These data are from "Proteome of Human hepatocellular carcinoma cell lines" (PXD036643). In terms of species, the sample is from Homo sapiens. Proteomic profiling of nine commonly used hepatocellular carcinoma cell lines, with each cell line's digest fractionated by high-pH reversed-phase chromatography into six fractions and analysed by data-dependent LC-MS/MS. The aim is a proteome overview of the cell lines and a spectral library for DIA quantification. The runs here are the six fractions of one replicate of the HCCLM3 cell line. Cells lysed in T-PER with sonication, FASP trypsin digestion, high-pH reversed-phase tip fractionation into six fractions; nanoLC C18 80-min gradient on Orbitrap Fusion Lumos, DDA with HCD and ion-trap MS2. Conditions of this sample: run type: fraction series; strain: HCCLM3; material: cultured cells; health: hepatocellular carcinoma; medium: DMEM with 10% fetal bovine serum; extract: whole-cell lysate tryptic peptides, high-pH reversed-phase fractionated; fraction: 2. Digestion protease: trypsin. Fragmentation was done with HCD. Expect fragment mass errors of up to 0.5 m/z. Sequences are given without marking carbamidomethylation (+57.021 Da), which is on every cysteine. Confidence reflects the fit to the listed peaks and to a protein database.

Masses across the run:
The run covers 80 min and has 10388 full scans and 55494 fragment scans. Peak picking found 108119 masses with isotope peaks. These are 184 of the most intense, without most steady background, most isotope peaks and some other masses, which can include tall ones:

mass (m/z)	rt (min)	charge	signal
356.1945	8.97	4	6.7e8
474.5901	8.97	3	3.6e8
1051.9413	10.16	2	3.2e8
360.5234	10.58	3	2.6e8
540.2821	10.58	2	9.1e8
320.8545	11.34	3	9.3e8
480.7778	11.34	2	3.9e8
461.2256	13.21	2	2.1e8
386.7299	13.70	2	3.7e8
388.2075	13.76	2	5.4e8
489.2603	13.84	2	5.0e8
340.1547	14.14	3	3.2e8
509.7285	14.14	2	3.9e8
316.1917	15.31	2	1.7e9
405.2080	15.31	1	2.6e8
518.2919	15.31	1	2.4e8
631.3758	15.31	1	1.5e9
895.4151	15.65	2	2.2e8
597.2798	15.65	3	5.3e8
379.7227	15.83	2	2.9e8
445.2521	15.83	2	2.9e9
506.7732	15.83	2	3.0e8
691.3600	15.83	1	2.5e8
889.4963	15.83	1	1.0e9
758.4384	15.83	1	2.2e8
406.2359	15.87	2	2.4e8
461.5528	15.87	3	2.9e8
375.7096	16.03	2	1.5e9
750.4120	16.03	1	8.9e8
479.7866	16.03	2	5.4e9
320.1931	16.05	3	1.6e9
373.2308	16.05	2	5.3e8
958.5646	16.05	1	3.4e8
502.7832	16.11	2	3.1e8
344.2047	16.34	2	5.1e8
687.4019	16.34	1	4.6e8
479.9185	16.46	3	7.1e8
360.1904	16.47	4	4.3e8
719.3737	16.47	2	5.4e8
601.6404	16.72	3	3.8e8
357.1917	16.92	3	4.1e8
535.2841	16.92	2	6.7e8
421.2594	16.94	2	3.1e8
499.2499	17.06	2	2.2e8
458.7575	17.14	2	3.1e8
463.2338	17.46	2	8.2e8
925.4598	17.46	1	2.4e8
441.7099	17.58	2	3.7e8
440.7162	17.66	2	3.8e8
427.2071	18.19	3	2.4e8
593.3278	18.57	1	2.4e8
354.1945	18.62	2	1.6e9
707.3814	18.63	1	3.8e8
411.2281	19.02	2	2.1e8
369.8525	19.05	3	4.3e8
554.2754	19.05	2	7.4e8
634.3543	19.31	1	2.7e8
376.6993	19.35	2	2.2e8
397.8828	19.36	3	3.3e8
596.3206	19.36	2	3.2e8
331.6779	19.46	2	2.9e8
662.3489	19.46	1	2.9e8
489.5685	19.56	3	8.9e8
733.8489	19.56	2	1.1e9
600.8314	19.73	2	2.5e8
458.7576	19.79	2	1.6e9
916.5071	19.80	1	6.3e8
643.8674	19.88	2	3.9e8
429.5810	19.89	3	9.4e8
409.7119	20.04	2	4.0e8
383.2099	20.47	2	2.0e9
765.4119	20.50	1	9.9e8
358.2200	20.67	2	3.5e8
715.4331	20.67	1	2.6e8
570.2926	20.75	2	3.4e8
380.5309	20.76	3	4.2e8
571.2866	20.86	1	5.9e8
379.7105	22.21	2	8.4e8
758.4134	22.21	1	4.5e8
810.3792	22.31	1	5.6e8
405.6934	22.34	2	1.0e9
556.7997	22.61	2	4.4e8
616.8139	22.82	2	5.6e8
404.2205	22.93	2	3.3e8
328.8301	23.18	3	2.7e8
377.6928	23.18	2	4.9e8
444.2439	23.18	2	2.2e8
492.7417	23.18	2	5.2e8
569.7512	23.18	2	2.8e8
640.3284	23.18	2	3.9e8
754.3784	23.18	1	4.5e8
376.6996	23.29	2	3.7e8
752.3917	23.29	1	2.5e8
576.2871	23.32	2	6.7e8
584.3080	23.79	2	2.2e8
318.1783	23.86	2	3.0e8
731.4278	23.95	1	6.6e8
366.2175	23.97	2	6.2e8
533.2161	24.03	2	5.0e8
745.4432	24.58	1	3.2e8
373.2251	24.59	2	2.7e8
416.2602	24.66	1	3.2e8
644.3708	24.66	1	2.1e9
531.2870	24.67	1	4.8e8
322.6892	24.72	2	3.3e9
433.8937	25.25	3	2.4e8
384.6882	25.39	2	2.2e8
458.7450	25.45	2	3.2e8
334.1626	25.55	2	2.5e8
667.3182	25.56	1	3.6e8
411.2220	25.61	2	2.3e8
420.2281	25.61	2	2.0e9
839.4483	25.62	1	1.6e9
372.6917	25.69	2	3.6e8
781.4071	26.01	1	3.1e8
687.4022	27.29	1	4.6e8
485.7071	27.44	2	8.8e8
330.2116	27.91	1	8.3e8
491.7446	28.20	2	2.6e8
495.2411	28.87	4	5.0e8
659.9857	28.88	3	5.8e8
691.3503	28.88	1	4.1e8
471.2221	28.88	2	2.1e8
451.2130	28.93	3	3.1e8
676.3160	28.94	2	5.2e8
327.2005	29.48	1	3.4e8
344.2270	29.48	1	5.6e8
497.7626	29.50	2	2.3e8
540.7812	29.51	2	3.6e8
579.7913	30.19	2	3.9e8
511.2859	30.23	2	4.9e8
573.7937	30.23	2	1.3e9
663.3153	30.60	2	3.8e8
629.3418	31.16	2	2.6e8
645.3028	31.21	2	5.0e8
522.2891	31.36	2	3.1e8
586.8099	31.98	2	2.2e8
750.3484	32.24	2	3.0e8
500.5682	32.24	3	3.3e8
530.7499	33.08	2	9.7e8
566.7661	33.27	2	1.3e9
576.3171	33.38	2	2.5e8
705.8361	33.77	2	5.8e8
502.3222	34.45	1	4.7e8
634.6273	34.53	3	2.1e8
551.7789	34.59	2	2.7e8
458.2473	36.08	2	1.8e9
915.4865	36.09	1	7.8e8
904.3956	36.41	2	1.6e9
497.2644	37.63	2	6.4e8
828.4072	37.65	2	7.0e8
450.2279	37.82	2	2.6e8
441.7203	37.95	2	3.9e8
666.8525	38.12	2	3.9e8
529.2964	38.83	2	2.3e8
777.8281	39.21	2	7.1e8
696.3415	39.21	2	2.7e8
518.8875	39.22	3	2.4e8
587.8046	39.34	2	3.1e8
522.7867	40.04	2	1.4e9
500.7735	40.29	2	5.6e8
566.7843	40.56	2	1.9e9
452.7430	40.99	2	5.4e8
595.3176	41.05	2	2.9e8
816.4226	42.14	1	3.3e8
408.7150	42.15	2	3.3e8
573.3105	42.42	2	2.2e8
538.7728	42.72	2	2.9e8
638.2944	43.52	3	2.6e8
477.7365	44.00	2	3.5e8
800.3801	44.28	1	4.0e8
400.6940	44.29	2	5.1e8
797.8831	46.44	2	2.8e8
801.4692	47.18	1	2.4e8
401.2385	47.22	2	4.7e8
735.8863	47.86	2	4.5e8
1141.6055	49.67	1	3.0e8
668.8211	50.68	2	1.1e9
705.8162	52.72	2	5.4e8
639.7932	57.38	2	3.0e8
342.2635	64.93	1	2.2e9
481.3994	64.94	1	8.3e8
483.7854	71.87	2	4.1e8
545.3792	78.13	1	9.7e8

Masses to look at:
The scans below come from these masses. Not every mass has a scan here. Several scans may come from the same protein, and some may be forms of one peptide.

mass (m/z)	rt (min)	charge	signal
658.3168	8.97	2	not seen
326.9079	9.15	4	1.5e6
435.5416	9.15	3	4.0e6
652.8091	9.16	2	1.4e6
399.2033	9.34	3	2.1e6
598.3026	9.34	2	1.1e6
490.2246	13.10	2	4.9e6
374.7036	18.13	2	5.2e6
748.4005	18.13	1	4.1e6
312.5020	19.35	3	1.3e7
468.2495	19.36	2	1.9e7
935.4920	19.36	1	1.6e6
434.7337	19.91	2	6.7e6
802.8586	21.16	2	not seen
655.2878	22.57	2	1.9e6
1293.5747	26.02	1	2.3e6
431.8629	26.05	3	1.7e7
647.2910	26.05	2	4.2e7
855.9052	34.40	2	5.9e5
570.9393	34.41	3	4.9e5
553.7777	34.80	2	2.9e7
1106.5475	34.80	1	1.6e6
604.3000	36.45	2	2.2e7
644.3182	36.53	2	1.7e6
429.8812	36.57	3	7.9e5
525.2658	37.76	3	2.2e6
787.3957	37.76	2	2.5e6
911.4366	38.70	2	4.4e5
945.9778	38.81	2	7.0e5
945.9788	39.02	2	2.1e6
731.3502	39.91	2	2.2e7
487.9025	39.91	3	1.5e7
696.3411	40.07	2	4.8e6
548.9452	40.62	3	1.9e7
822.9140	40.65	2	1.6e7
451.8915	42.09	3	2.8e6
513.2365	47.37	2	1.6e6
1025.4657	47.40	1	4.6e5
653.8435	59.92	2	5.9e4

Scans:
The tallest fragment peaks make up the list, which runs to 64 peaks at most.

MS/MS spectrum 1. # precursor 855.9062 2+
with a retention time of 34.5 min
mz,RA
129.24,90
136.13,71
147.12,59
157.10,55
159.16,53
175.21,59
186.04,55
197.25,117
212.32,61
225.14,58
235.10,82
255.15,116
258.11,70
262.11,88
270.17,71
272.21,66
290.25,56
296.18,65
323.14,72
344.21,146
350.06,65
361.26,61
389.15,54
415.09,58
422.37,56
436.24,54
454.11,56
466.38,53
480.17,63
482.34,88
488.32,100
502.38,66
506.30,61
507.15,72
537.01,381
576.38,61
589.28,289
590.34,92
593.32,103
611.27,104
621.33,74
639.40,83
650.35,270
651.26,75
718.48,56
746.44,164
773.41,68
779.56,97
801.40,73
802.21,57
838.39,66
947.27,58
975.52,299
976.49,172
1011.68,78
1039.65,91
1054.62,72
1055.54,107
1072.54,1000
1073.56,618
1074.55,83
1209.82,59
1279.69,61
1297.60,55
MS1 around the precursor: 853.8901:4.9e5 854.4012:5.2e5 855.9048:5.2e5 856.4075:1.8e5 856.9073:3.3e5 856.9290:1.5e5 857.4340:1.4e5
Top candidate: N[Deamidated]DIASHPPVEGSYAPR (confidence 98%)
Source protein: Staphylococcal nuclease domain-containing protein 1 (SND1, Q7KZF4)
Marked peaks:
1072.54,y10+
1073.56,y10+ isotope
537.01,y10++
975.52,y9+
650.35,y6+
976.49,y9+ isotope
344.21,b3+
255.15,y2-NH3+
1055.54,y10-NH3+
611.27,a6+
593.32,y5+
488.32,y4-H2O+ or y9++
779.56,y7+
639.40,b6+
651.26,y6+ isotope
621.33,b6-H2O+
1054.62,y10-H2O+
136.13,imm. Y
272.21,y2+
502.38,b5+
1279.69,y12-NH3+
506.30,y4+
576.38,y5-NH3+
175.21,y1+
415.09,b4+
718.48,b7-H2O+
157.10,y1-H2O+

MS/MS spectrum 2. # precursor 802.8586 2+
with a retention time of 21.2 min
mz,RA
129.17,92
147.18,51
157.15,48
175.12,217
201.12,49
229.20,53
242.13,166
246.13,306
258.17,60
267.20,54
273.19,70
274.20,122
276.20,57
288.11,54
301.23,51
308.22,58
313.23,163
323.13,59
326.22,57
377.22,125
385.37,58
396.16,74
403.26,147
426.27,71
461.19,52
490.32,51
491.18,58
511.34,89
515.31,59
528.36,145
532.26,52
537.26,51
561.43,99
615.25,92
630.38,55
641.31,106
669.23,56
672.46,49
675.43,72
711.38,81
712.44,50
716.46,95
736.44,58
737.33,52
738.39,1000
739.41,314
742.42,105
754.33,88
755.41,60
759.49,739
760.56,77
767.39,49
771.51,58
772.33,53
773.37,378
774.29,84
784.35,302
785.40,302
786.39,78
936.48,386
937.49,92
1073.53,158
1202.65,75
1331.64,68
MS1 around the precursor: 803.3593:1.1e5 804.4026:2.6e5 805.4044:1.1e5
Top candidate: CLEEHYGTSPGQAR (confidence 99%)
Source protein: Breast cancer anti-estrogen resistance protein 3 (BCAR3, O75815)
Marked peaks:
936.48,y9+
773.37,y8+
246.13,y2+ or a2+
175.12,y1+
1073.53,y10+
403.26,b3+
528.36,y5+
274.20,b2+
641.31,a5+
716.46,y7+
615.25,y6+
937.49,y9+ isotope
511.34,y5-NH3+
774.29,y8+ isotope
1202.65,y11+
1331.64,y12+
669.23,b5+
229.20,y2-NH3+
532.26,b4+
537.26,y10++
157.15,y1-H2O+

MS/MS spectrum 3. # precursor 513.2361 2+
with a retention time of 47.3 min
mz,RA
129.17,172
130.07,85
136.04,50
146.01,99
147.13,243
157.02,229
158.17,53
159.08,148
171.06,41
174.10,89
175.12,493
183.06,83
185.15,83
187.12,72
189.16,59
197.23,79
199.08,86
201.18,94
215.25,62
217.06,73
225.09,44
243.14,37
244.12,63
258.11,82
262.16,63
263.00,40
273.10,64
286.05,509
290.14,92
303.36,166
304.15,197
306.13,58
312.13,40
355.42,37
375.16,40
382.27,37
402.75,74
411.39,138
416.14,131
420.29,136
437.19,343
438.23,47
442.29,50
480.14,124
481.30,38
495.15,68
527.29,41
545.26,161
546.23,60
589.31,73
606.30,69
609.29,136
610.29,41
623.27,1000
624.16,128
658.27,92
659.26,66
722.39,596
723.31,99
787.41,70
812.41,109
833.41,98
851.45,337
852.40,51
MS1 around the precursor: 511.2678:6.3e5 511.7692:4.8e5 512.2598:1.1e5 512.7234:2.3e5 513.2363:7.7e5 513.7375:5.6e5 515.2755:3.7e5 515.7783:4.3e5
Top candidate: SSEVWFDR (confidence 99%)
Source protein: Serine/threonine-protein kinase mTOR (MTOR, P42345)
Marked peaks:
623.27,y4+
722.39,y5+
286.05,b3-H2O+
175.12,y1+ or b2+
437.19,y3+
851.45,y6+
147.13,a2+
157.02,b2-H2O+
304.15,b3+
303.36,y4-H2O++
159.08,imm. W
420.29,y3-NH3+
624.16,y4+ isotope
723.31,y5+ isotope
833.41,b7-H2O+ or y6-H2O+
290.14,y2+
589.31,b5+
606.30,y4-NH3+
273.10,y2-NH3+
852.40,y6+ isotope
438.23,y3+ isotope
312.13,y4++

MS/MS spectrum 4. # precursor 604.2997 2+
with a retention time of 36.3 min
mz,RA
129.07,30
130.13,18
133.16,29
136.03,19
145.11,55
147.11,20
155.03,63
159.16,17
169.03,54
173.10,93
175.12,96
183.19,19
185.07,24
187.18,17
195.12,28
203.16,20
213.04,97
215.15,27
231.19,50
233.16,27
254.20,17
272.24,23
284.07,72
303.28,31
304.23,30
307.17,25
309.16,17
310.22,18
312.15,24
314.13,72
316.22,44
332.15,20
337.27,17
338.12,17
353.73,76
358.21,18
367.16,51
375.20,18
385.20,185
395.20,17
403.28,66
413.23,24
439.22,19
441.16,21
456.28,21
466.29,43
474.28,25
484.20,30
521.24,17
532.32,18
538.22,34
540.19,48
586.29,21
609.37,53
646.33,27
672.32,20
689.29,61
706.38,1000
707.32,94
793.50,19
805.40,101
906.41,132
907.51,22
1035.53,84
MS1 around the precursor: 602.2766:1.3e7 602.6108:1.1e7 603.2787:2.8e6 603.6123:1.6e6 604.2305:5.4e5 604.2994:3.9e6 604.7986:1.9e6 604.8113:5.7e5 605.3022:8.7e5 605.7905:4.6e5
Top candidate: ATETVPAFSER (confidence 99%)
Source protein: Staphylococcal nuclease domain-containing protein 1 (SND1, Q7KZF4)
Marked peaks:
706.38,y6+
385.20,b4-H2O+
906.41,y8+
805.40,y7+
175.12,y1+
707.32,y6+ isotope
173.10,b2+
1035.53,y9+
353.73,y6++
284.07,b3-H2O+
155.03,b2-H2O+
689.29,y6-NH3+
145.11,a2+
609.37,y5+
538.22,y4+
484.20,b5-H2O+
474.28,a5+
907.51,y8+ isotope

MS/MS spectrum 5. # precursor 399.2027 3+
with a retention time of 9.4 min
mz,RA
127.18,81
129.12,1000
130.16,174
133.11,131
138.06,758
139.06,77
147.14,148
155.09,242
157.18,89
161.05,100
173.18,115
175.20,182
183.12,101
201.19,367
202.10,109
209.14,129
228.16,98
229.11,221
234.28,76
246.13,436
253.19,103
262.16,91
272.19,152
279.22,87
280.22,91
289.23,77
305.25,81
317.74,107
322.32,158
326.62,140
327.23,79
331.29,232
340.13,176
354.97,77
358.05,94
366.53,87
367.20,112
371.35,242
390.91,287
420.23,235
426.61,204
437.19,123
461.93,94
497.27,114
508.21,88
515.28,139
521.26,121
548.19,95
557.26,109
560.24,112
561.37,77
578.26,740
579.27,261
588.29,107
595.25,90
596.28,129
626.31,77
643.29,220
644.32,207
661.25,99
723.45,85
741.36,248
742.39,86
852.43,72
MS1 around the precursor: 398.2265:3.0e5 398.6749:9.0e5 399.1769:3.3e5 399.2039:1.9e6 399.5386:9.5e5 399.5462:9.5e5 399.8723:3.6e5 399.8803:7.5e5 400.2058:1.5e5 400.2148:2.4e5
Top candidate: CIAAHQRPDK (confidence 99%)
Source protein: Queuine tRNA-ribosyltransferase catalytic subunit 1 (QTRT1, Q9BXR0)
Marked peaks:
129.12,y1-H2O+
246.13,a2+
390.91,y6++
643.29,y5+
426.61,y7++
322.32,y5++
147.14,y1+
515.28,y4+
133.11,a1+
497.27,y4-H2O+
461.93,y8++
262.16,y2+
327.23,b3-H2O+
626.31,y5-NH3+

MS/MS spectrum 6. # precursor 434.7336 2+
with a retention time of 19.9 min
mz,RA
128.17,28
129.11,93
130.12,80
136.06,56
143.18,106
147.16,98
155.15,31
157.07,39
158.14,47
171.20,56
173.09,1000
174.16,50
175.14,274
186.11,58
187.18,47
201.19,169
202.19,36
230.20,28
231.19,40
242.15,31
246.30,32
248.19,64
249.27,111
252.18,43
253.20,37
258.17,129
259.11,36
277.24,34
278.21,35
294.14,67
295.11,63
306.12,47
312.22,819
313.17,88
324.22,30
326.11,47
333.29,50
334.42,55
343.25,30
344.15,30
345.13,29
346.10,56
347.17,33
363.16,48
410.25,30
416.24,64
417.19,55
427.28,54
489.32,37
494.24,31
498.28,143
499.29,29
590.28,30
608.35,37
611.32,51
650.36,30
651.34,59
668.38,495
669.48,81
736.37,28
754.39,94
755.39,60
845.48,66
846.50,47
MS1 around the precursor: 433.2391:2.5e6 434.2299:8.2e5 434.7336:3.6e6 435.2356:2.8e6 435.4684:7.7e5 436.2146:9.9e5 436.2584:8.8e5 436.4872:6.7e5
Top candidate: SLGLADHR (confidence 99%)
Source protein: Nck-associated protein 1 (NCKAP1, Q9Y2A7)
Marked peaks:
173.09,a2+
312.22,y2+
668.38,y6+
175.14,y1+
201.19,b2+
498.28,y4+
258.17,b3+
669.48,y6+ isotope
651.34,y6-NH3+
427.28,y3+
611.32,y5+
158.14,y1-NH3+
650.36,y6-H2O+
343.25,a4+
410.25,y3-NH3+
499.29,y4+ isotope
230.20,a3+

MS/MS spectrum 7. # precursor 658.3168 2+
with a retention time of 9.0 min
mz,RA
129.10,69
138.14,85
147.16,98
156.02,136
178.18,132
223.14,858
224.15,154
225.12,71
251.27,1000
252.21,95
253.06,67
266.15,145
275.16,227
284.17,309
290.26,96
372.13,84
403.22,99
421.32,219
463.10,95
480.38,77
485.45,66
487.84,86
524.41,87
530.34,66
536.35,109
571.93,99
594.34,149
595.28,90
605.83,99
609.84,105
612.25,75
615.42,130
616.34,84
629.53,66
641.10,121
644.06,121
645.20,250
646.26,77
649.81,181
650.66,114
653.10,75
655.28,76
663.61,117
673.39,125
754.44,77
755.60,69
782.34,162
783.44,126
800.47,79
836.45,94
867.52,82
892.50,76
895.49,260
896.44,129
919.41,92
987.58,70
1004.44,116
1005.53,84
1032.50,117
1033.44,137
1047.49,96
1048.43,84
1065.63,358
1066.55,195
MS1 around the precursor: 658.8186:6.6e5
Top candidate: HLTQYHDHHK (confidence 99%)
Source protein: Chromodomain-helicase-DNA-binding protein 1 (CHD1, O14646)
Marked peaks:
251.27,b2+
223.14,a2+
1065.63,y8+
284.17,y2+
895.49,b7+
421.32,y3+
1066.55,y8+ isotope
266.15,y2-H2O+
615.42,a5+
896.44,b7+ isotope
673.39,y5+
1032.50,b8+
536.35,y4+
403.22,y3-H2O+
147.16,y1+
836.45,y6+
867.52,a7+
480.38,b4+
655.28,y5-H2O+
129.10,y1-H2O+

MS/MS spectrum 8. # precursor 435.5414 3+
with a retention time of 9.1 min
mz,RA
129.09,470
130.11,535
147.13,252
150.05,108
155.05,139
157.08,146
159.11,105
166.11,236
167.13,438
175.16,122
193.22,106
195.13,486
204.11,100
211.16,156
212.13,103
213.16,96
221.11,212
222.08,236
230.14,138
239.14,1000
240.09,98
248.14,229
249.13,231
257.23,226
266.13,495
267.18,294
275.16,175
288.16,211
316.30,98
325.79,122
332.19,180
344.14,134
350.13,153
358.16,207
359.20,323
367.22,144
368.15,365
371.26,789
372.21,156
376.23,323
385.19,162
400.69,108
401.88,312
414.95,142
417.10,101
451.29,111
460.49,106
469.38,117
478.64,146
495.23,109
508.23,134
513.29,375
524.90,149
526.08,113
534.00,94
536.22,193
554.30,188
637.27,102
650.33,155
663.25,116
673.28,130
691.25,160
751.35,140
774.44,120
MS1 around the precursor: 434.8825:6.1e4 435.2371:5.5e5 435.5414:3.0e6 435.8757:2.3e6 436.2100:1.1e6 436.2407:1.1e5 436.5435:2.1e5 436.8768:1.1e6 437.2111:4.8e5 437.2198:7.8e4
Top candidate: THEWTHHQTK (confidence 99%)
Source protein: Chromodomain-helicase-DNA-binding protein 1 (CHD1, O14646)
Marked peaks:
239.14,b2+
130.11,y1-NH3+
129.09,y1-H2O+
513.29,y4+
368.15,b3+
376.23,y3+
359.20,y3-NH3+
401.88,y9+++
147.13,y1+
248.14,y2+
221.11,b2-H2O+
536.22,b4-H2O+
554.30,b4+
211.16,a2+
650.33,y5+
350.13,b3-H2O+
751.35,y6+
230.14,y2-H2O+
325.79,y5++
469.38,y7++
495.23,y4-H2O+
159.11,imm. W
637.27,b5-H2O+
534.00,y8++

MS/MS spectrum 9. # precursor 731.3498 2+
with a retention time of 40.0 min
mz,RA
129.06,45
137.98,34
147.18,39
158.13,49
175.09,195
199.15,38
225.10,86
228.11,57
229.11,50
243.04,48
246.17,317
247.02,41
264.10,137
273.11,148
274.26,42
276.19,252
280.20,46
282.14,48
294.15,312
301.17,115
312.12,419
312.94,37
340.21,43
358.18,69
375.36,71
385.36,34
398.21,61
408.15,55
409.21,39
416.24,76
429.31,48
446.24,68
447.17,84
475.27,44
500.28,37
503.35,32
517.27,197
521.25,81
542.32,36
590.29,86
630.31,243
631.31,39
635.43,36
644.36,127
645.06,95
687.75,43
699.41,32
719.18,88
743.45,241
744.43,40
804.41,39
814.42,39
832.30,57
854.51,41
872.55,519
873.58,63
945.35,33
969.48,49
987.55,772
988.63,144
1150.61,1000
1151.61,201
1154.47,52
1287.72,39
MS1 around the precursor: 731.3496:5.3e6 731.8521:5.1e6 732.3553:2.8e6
Top candidate: SSHYDELLAAEAR (confidence 99%)
Source protein: Staphylococcal nuclease domain-containing protein 1 (SND1, Q7KZF4)
Marked peaks:
1150.61,y10+
987.55,y9+
872.55,y8+
312.12,b3+
246.17,y2+
294.15,b3-H2O+
630.31,y6+
743.45,y7+
1151.61,y10+ isotope
517.27,y5+
175.09,b2+ or y1+
988.63,y9+ isotope
644.36,y11++ or b12++
719.18,b6+
590.29,b5+
447.17,a4+
375.36,y3+
358.18,y3-NH3+
446.24,y4+
873.58,y8+ isotope
228.11,y2-H2O+
832.30,b7+
158.13,y1-NH3+
969.48,y9-H2O+
429.31,y4-NH3+
475.27,b4+
854.51,y8-H2O+
744.43,y7+ isotope
814.42,b7-H2O+
147.18,a2+
631.31,y6+ isotope
804.41,a7+
500.28,y5-NH3+
945.35,b8+

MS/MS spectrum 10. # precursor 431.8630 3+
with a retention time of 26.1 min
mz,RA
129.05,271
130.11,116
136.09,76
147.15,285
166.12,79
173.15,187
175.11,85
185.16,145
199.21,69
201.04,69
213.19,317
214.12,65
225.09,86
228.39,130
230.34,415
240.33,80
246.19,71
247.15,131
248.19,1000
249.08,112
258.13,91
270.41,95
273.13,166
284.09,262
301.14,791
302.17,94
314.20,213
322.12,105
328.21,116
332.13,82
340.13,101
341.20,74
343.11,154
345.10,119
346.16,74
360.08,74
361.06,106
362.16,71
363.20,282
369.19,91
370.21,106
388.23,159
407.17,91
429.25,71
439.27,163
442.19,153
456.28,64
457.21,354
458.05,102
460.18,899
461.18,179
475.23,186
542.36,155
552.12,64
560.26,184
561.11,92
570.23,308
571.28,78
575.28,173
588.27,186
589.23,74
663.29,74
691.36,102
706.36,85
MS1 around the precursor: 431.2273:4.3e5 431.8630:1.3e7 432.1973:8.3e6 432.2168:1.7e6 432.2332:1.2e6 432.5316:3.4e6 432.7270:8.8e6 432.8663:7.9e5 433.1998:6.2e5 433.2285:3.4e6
Top candidate: YHSSLMDPDTK (confidence 99%)
Source protein: Actin-related protein 2/3 complex subunit 3 (ARPC3, O15145)
Marked peaks:
248.19,y2+
460.18,y4+
301.14,b2+
457.21,b4-H2O+ or b8-H2O++
570.23,b5-H2O+
147.15,y1+
363.20,y3+
588.27,b5+
475.23,b4+
461.18,y4+ isotope
575.28,y5+
273.13,a2+
388.23,b3+
442.19,y4-H2O+
370.21,b3-H2O+
706.36,y6+
571.28,b5-H2O+ isotope
589.23,b5+ isotope

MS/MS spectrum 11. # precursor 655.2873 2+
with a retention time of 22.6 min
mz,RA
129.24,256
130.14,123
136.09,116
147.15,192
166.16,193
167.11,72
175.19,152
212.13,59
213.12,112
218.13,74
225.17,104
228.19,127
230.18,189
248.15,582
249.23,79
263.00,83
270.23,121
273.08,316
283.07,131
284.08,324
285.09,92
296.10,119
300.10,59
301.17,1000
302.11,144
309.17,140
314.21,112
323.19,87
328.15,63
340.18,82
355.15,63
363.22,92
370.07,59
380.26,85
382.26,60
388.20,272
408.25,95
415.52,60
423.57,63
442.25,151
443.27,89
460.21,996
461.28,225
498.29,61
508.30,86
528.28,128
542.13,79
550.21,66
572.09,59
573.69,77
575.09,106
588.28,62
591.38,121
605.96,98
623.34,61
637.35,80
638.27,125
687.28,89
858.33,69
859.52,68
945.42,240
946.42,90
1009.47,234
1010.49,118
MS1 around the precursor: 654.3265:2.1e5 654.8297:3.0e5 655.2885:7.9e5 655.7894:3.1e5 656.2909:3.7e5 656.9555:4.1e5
Relative to scan 10, this peptide measures about 15.99 Da heavier. Recurring here: scan 10's b2+, b3+, b5+, y1+, y2+, y3+ and y4+.
Top candidate: YHSSLM[Oxidation]DPDTK (confidence 99%)
Source protein: Actin-related protein 2/3 complex subunit 3 (ARPC3, O15145)
Marked peaks:
301.17,b2+
460.21,y4+
248.15,y2+
273.08,a2+
388.20,b3+
1009.47,y9+
461.28,y4+ isotope
147.15,y1+
230.18,y2-H2O+
442.25,y4-H2O+
283.07,b2-H2O+
1010.49,y9+ isotope
363.22,y3+
588.28,b5+
370.07,b3-H2O+

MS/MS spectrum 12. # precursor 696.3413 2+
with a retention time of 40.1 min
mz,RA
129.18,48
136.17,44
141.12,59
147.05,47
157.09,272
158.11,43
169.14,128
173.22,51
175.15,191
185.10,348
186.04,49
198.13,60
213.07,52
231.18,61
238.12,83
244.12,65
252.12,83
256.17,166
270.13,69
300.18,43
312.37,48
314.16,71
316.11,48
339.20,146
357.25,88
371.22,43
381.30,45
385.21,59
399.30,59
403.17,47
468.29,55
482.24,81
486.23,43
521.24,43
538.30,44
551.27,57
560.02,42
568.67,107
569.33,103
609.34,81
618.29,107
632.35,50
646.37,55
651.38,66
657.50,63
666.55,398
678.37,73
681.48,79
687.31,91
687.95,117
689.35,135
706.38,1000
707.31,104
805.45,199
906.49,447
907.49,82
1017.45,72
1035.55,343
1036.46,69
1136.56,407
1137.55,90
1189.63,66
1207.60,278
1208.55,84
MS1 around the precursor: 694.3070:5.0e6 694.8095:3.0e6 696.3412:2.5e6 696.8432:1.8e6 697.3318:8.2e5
Compared with scan 4, this peptide measures about 184.08 Da heavier. Shared peaks include scan 4's y1+, y4+, y5+, y6+, y7+, y8+ and y9+. Shifted by that mass: scan 4's b2+ to 357.25 (b4+ here).
Top candidate: SPATETVPAFSER (confidence 99%)
Source protein: Staphylococcal nuclease domain-containing protein 1 (SND1, Q7KZF4)
Marked peaks:
706.38,y6+
906.49,y8+
1136.56,y10+
185.10,b2+
1035.55,y9+
1207.60,y11+
157.09,a2+ or y1-H2O+
805.45,y7+
175.15,y1+
256.17,b3+
339.20,b4-H2O+
689.35,y6-NH3+
568.67,y10++
707.31,y6+ isotope
569.33,b6-H2O+
687.31,parent-H2O++
1137.55,y10+ isotope
357.25,b4+
1208.55,y11+ isotope
238.12,b3-H2O+
907.49,y8+ isotope
609.34,y5+
1017.45,y9-H2O+
1036.46,y9+ isotope
468.29,b5-H2O+
403.17,y7++
538.30,y4+
486.23,b5+
521.24,y4-NH3+

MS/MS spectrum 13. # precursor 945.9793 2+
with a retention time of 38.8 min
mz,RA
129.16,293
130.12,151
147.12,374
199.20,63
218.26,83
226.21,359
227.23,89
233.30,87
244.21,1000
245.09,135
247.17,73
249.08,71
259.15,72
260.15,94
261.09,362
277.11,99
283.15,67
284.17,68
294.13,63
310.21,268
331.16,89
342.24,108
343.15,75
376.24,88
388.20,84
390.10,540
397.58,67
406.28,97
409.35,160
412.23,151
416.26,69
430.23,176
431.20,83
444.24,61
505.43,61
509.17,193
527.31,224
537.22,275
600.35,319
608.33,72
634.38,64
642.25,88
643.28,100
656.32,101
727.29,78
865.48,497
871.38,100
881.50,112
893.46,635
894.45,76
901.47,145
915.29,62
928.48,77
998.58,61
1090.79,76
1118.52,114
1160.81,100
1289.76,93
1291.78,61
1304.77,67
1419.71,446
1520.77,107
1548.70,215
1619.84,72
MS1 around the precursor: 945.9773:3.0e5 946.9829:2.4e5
Top candidate: GSDALRPPVPQGEDEVPK (confidence 99%)
Source protein: EH domain-binding protein 1-like protein 1 (EHBP1L1, Q8N3D4)
Marked peaks:
244.21,y2+
893.46,b9+
1419.71,b14+
147.12,y1+
226.21,y2-H2O+
600.35,b6+
129.16,y1-H2O+
1548.70,b15+
901.47,y8+
1118.52,b11+
1520.77,a15+
260.15,b3+
331.16,b4+
894.45,b9+ isotope
1619.84,a16+
416.26,a5+
1304.77,b13+
444.24,b5+
1291.78,y12+
998.58,y9+

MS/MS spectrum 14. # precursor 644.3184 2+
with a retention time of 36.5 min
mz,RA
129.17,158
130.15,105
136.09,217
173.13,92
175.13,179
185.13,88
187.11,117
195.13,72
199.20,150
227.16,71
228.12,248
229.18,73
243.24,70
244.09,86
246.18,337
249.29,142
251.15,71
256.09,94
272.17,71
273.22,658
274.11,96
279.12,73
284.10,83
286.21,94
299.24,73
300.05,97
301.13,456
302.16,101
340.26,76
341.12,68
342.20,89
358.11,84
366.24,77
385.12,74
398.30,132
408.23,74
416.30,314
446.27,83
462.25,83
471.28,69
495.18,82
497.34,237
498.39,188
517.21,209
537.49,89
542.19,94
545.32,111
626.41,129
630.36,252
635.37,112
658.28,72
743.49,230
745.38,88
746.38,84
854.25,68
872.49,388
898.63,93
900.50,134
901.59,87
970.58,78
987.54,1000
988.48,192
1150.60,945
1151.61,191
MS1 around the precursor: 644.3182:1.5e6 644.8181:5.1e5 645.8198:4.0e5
Compared with scan 9, the neutral mass is about 174.06 Da lighter. The peaks in common include that scan's y2+, y4+, y6+, y7+, y8+, y9+ and y10+. Moved by the same mass: that scan's b4+ to 301.13 (b2+ here), b5+ to 416.30 (b3+ here), b6+ to 545.32 (b4+ here), b7+ to 658.28 (b5+ here).
Top candidate: HYDELLAAEAR (confidence 99%)
Source protein: Staphylococcal nuclease domain-containing protein 1 (SND1, Q7KZF4)
Marked peaks:
987.54,y9+
1150.60,y10+
273.22,a2+
301.13,b2+
872.49,y8+
246.18,y2+
416.30,b3+
630.36,y6+
228.12,y2-H2O+
743.49,y7+
136.09,imm. Y
517.21,y5+ or a4+
988.48,y9+ isotope
1151.61,y10+ isotope
175.13,y1+
635.37,parent-H2O++
545.32,b4+
358.11,y3-NH3+
446.27,y4+
970.58,y9-NH3+
658.28,b5+

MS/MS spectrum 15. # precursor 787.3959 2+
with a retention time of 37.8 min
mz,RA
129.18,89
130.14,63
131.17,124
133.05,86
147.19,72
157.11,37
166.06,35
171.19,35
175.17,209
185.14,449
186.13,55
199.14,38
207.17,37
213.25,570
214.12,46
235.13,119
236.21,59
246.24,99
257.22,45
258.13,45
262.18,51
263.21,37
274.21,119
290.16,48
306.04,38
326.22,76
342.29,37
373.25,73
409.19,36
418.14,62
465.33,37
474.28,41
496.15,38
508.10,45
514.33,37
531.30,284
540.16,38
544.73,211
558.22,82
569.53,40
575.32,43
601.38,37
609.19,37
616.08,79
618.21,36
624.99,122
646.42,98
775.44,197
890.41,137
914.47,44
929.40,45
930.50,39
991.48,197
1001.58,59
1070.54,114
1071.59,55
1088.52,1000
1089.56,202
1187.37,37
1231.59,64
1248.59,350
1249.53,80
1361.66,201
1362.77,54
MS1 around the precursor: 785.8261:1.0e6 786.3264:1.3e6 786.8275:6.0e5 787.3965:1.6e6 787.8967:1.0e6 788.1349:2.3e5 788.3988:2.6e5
Top candidate: IVICPTDEDLKDR (confidence 99%)
Source protein: Heterogeneous nuclear ribonucleoprotein U-like protein 1 (HNRNPUL1, Q9BUJ2)
Marked peaks:
1088.52,y9+
213.25,b2+
185.14,a2+
1248.59,y10+
531.30,y4+
544.73,y9++
175.17,y1+
1089.56,y9+ isotope
1361.66,y11+
775.44,y6+
991.48,y8+
890.41,y7+
624.99,y10++
1070.54,y9-H2O+
646.42,y5+
1249.53,y10+ isotope
326.22,b3+
1231.59,y10-NH3+
418.14,y3+
1362.77,y11+ isotope
290.16,y2+
157.11,y1-H2O+
514.33,y4-NH3+

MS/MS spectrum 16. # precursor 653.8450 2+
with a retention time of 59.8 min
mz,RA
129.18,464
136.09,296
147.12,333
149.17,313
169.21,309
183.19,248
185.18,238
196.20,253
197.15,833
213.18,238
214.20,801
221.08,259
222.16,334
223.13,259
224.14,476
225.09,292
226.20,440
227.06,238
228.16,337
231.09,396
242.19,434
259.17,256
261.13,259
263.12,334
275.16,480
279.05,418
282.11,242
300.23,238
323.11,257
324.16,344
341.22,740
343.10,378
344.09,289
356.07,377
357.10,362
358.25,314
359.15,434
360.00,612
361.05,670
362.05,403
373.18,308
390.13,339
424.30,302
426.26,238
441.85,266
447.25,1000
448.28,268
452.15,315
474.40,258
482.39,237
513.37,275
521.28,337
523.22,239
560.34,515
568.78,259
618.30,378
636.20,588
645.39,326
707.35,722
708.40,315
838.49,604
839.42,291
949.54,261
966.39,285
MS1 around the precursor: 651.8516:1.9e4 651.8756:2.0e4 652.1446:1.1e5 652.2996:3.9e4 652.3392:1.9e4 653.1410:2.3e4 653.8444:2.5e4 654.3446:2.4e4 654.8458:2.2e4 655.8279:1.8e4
Top candidate: QLVQMFIGDGAK (confidence 99%)
Source protein: 26S proteasome regulatory subunit 6A (PSMC3, P17980)
Marked peaks:
447.25,y5+
214.20,a2+
341.22,b3+
707.35,y7+
838.49,y8+
560.34,y6+
275.16,y3+
224.14,b2-H2O+
242.19,b2+
324.16,b3-NH3+
390.13,y4+
147.12,y1+
708.40,y7+ isotope
839.42,y8+ isotope
966.39,y9+
448.28,y5+ isotope
949.54,y9-NH3+

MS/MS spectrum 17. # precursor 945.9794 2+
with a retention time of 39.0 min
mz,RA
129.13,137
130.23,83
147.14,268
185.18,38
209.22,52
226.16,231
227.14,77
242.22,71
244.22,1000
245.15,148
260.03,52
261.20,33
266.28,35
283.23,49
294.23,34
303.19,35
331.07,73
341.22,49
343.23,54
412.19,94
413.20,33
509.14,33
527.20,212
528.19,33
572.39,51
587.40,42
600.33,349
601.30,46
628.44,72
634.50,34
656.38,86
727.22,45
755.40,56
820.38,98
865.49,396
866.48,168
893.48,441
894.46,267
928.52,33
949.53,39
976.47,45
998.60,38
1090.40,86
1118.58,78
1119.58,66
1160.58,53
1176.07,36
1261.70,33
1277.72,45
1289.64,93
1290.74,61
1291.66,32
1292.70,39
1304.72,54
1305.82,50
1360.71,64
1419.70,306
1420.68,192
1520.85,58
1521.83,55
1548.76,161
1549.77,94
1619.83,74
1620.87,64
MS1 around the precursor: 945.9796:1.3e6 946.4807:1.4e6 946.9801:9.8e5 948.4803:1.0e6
Same precursor as scan 13 and at about the same time. Shared peaks include that scan's b9+, b11+, b13+, b14+, b15+, y1+, y2+ and y9+.
Top candidate: GSDALRPPVPQGEDEVPK (confidence 99%)
Source protein: EH domain-binding protein 1-like protein 1 (EHBP1L1, Q8N3D4)
Marked peaks:
244.22,y2+
893.48,b9+
600.33,b6+
1419.70,b14+
147.14,y1+
894.46,b9+ isotope
226.16,y2-H2O+
1420.68,b14+ isotope
1548.76,b15+
129.13,y1-H2O+
1549.77,b15+ isotope
1118.58,b11+
1619.83,a16+
331.07,b4+
242.22,b3-H2O+
1119.58,b11+ isotope
755.40,y7-H2O+
1304.72,b13+
343.23,y3+
260.03,b3+
572.39,a6+
1305.82,b13+ isotope
601.30,b6+ isotope
587.40,y5+
998.60,y9+
303.19,a4+

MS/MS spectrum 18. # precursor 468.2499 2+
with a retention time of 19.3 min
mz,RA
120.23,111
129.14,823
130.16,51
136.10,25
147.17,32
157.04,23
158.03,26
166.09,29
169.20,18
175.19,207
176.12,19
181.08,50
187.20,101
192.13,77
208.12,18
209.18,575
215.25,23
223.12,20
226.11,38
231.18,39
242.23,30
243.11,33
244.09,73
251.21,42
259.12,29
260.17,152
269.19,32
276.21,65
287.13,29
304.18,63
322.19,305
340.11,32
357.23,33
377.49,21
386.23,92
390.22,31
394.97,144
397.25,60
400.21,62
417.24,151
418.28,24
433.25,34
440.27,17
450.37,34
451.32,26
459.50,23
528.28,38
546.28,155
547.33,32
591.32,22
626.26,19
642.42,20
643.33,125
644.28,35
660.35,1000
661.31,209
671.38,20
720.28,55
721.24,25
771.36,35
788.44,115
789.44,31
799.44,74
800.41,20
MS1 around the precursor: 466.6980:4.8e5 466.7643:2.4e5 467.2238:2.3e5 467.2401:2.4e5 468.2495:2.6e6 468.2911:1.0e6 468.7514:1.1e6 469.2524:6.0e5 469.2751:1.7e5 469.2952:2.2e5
Top candidate: FKNELER (confidence 90%); alternatively EIFRNEK (confidence 5%)
The evidence is split between these peptides.
Marked peaks for the first candidate:
660.35,y5+
661.31,y5+ isotope
175.19,y1+
546.28,y4+
260.17,b4++
417.24,y3+
394.97,y6++
643.33,y5-NH3+
788.44,y6+
276.21,b2+
304.18,y2+
400.21,y3-NH3+
528.28,y4-H2O+
644.28,y5-NH3+ isotope
771.36,y6-NH3+
547.33,y4+ isotope
789.44,y6+ isotope
390.22,b3+
287.13,y2-NH3+
259.12,b2-NH3+
418.28,y3+ isotope
642.42,y5-H2O+

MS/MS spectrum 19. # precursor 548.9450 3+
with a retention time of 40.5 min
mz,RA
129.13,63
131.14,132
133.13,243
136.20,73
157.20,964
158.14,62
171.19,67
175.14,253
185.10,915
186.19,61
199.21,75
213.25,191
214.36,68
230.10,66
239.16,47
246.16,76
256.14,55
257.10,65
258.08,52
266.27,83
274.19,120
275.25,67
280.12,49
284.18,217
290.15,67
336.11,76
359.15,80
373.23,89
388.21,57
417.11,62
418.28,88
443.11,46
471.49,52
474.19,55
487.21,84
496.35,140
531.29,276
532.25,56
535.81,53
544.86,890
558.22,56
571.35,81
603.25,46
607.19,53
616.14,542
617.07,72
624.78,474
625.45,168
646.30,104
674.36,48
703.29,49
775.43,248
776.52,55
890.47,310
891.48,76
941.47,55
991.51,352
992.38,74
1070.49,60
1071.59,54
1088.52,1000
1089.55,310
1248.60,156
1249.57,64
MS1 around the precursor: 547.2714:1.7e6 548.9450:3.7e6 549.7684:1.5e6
Relative to scan 15, the neutral mass is about 71.04 Da heavier. Recurring here: scan 15's y5+, y6+, y7+, y8+, y9+, y9++, y10+ and y10++. Shifted by that mass: that scan's b2+ to 284.18 (b3+ here).
Top candidate: AIVICPTDEDLKDR (confidence 99%)
Source protein: Heterogeneous nuclear ribonucleoprotein U-like protein 1 (HNRNPUL1, Q9BUJ2)
Marked peaks:
1088.52,y9+
157.20,a2+
185.10,b2+
544.86,y9++
624.78,y10++
991.51,y8+
890.47,y7+
1089.55,y9+ isotope
531.29,y4+
175.14,y1+
775.43,y6+
284.18,b3+
1248.60,y10+
496.35,y8++
646.30,y5+
418.28,y3+
487.21,y8-H2O++
266.27,y4++ or b3-H2O+
891.48,y7+ isotope
992.38,y8+ isotope
290.15,y2+
1249.57,y10+ isotope
1070.49,y9-H2O+
388.21,y6++
532.25,y4+ isotope
776.52,y6+ isotope
256.14,a3+
535.81,y9-H2O++

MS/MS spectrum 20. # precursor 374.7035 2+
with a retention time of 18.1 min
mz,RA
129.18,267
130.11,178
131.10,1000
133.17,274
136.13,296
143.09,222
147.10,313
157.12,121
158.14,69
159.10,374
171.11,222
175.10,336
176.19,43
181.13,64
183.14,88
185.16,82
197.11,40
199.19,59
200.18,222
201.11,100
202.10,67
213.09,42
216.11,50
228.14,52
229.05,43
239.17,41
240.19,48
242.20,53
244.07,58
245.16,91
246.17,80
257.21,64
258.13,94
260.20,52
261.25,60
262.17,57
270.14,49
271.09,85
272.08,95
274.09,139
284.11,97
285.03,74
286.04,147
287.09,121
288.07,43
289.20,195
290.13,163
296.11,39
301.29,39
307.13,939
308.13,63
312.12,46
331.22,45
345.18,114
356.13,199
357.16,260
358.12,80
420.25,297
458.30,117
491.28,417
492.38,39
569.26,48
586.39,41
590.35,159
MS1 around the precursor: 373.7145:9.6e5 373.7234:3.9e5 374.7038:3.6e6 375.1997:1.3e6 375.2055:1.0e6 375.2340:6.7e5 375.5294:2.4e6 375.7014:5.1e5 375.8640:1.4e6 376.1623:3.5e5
Top candidate: SAVALCK (confidence 99%)
Source protein: Ubiquitin carboxyl-terminal hydrolase isozyme L1 (UCHL1, P09936)
Marked peaks:
131.10,a2+
307.13,y2+
491.28,y4+
159.10,b2+
147.10,y1+
420.25,y3+
129.18,y1-H2O+
289.20,y2-H2O+
590.35,y5+
258.13,b3+
240.19,b3-H2O+
492.38,y4+ isotope

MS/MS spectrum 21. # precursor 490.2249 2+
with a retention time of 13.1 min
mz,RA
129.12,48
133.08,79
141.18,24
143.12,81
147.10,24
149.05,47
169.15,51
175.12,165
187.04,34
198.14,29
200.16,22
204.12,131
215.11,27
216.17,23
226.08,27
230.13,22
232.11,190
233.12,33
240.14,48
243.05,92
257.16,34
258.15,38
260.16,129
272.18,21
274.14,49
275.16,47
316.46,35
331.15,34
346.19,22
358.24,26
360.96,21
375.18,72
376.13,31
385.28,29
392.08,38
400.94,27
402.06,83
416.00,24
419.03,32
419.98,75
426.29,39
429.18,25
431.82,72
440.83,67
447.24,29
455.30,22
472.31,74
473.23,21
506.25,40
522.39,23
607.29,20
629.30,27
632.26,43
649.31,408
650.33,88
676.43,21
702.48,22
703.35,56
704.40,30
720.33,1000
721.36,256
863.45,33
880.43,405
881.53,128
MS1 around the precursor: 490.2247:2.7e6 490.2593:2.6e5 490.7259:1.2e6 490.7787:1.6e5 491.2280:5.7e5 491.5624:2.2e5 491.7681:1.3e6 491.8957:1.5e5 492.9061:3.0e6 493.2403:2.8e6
Top candidate: VCACNTVR (confidence 99%)
Source protein: Integrator complex subunit 8 (INTS8, Q75QN2)
Marked peaks:
720.33,y6+
649.31,y5+
880.43,y7+
721.36,y6+ isotope
232.11,a2+
175.12,y1+
260.16,b2+
881.53,y7+ isotope
243.05,b2-NH3+
650.33,y5+ isotope
472.31,y4-NH3+
375.18,y3+
703.35,y6-NH3+
274.14,y2+
632.26,y5-NH3+
257.16,y2-NH3+
331.15,b3+
704.40,y6-NH3+ isotope
358.24,y3-NH3+

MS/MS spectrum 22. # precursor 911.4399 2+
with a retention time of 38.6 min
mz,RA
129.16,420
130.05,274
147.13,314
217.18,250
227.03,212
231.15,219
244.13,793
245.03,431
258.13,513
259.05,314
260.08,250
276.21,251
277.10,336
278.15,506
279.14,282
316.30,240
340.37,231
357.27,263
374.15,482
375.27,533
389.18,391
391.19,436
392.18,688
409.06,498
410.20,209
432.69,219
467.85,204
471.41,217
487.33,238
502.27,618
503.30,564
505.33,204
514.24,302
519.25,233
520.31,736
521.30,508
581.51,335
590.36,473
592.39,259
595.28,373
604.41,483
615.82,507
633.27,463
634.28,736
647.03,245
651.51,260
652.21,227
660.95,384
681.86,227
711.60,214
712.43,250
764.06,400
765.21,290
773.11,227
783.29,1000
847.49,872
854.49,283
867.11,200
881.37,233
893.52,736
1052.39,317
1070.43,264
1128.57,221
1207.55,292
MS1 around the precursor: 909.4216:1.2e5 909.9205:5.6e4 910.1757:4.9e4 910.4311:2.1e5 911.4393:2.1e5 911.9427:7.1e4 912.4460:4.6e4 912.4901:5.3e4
Top candidate: EGAEGLHCSEHLLLEK (confidence 99%)
Source protein: Solute carrier family 12 member 8 (SLC12A8, A0AV02)
Marked peaks:
502.27,y4+
258.13,b3+
604.41,b11++
633.27,y10++
129.16,y1-H2O+
389.18,y3+
660.95,b12++
1052.39,b10-H2O+
147.13,y1+
1207.55,b11+
854.49,b8+
1070.43,b10+
276.21,y2+
881.37,y7+
1128.57,y9+
471.41,b9++

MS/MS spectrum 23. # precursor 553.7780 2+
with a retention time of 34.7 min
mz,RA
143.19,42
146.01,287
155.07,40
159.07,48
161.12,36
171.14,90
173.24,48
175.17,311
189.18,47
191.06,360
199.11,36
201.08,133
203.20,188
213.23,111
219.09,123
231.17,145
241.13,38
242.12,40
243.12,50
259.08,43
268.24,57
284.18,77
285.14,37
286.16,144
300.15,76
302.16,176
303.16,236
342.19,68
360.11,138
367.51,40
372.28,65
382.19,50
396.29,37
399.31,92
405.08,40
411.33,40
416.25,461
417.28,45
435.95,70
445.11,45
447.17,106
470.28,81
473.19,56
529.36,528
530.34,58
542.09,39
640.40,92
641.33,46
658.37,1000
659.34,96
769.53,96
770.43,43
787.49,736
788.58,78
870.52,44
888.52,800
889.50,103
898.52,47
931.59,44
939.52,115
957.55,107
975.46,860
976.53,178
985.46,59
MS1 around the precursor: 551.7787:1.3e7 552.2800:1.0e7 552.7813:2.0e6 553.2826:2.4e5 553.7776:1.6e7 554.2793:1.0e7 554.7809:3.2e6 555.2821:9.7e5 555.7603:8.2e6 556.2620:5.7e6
Top candidate: MSTEEIIQR (confidence 99%)
Source protein: 26S proteasome regulatory subunit 6A (PSMC3, P17980)
Marked peaks:
658.37,y5+
975.46,y8+
888.52,y7+
787.49,y6+
529.36,y4+
416.25,y3+
191.06,a2+
175.17,y1+
303.16,y2+
976.53,y8+ isotope
302.16,b3-H2O+
286.16,y2-NH3+
201.08,b2-H2O+
219.09,b2+
957.55,y8-H2O+
889.50,y7+ isotope
659.34,y5+ isotope
769.53,y6-H2O+
640.40,y5-H2O+
399.31,y3-NH3+
788.58,y6+ isotope
530.34,y4+ isotope
417.28,y3+ isotope
870.52,y7-H2O+

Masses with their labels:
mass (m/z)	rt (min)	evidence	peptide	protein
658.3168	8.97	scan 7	HLTQYHDHHK	CHD1
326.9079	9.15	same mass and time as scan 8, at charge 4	THEWTHHQTK	CHD1
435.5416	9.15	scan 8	THEWTHHQTK	CHD1
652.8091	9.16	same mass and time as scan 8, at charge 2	THEWTHHQTK	CHD1
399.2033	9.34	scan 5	CIAAHQRPDK	QTRT1
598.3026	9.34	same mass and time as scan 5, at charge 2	CIAAHQRPDK	QTRT1
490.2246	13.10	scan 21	VCACNTVR	INTS8
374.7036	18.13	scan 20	SAVALCK	UCHL1
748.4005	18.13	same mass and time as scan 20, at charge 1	SAVALCK	UCHL1
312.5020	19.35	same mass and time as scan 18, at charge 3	FKNELER	-
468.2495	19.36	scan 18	FKNELER	-
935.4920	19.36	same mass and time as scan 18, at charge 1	FKNELER	-
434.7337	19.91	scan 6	SLGLADHR	NCKAP1
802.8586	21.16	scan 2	CLEEHYGTSPGQAR	BCAR3
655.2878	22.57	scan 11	YHSSLM[Oxidation]DPDTK	ARPC3
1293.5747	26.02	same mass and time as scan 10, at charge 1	YHSSLMDPDTK	ARPC3
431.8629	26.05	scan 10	YHSSLMDPDTK	ARPC3
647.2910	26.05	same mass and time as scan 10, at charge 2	YHSSLMDPDTK	ARPC3
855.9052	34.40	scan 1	N[Deamidated]DIASHPPVEGSYAPR	SND1
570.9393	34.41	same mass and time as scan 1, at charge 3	N[Deamidated]DIASHPPVEGSYAPR	SND1
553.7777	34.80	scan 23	MSTEEIIQR	PSMC3
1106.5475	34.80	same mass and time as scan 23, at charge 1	MSTEEIIQR	PSMC3
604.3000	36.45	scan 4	ATETVPAFSER	SND1
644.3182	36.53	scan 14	HYDELLAAEAR	SND1
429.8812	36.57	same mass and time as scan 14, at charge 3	HYDELLAAEAR	SND1
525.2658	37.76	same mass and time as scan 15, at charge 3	IVICPTDEDLKDR	HNRNPUL1
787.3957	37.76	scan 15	IVICPTDEDLKDR	HNRNPUL1
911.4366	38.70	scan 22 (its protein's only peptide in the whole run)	EGAEGLHCSEHLLLEK	SLC12A8 (rests on one peptide)
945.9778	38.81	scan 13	GSDALRPPVPQGEDEVPK	EHBP1L1
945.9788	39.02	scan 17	GSDALRPPVPQGEDEVPK	EHBP1L1
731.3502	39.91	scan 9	SSHYDELLAAEAR	SND1
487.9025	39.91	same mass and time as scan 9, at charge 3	SSHYDELLAAEAR	SND1
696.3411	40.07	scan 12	SPATETVPAFSER	SND1
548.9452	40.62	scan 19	AIVICPTDEDLKDR	HNRNPUL1
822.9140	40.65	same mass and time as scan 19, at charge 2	AIVICPTDEDLKDR	HNRNPUL1
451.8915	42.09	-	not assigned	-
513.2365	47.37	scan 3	SSEVWFDR	MTOR
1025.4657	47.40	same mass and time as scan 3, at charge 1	SSEVWFDR	MTOR
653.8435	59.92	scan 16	QLVQMFIGDGAK	PSMC3

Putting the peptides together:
- Scans 1, 4, 9, 12 and 14: 5 peptides of Staphylococcal nuclease domain-containing protein 1 (SND1, Q7KZF4). These scans cover residues 426-438, 473-485 and 716-731 of its 910 residues.
- Scans 7 and 8: 2 peptides of Chromodomain-helicase-DNA-binding protein 1 (CHD1, O14646). These scans cover residues 573-582 and 1549-1558 of its 1710 residues.
- Scans 15 and 19: 2 peptides of Heterogeneous nuclear ribonucleoprotein U-like protein 1 (HNRNPUL1, Q9BUJ2). These scans cover residues 528-541 of its 856 residues.
- Scans 16 and 23: 2 peptides of 26S proteasome regulatory subunit 6A (PSMC3, P17980). These scans cover residues 36-44 and 255-266 of its 439 residues.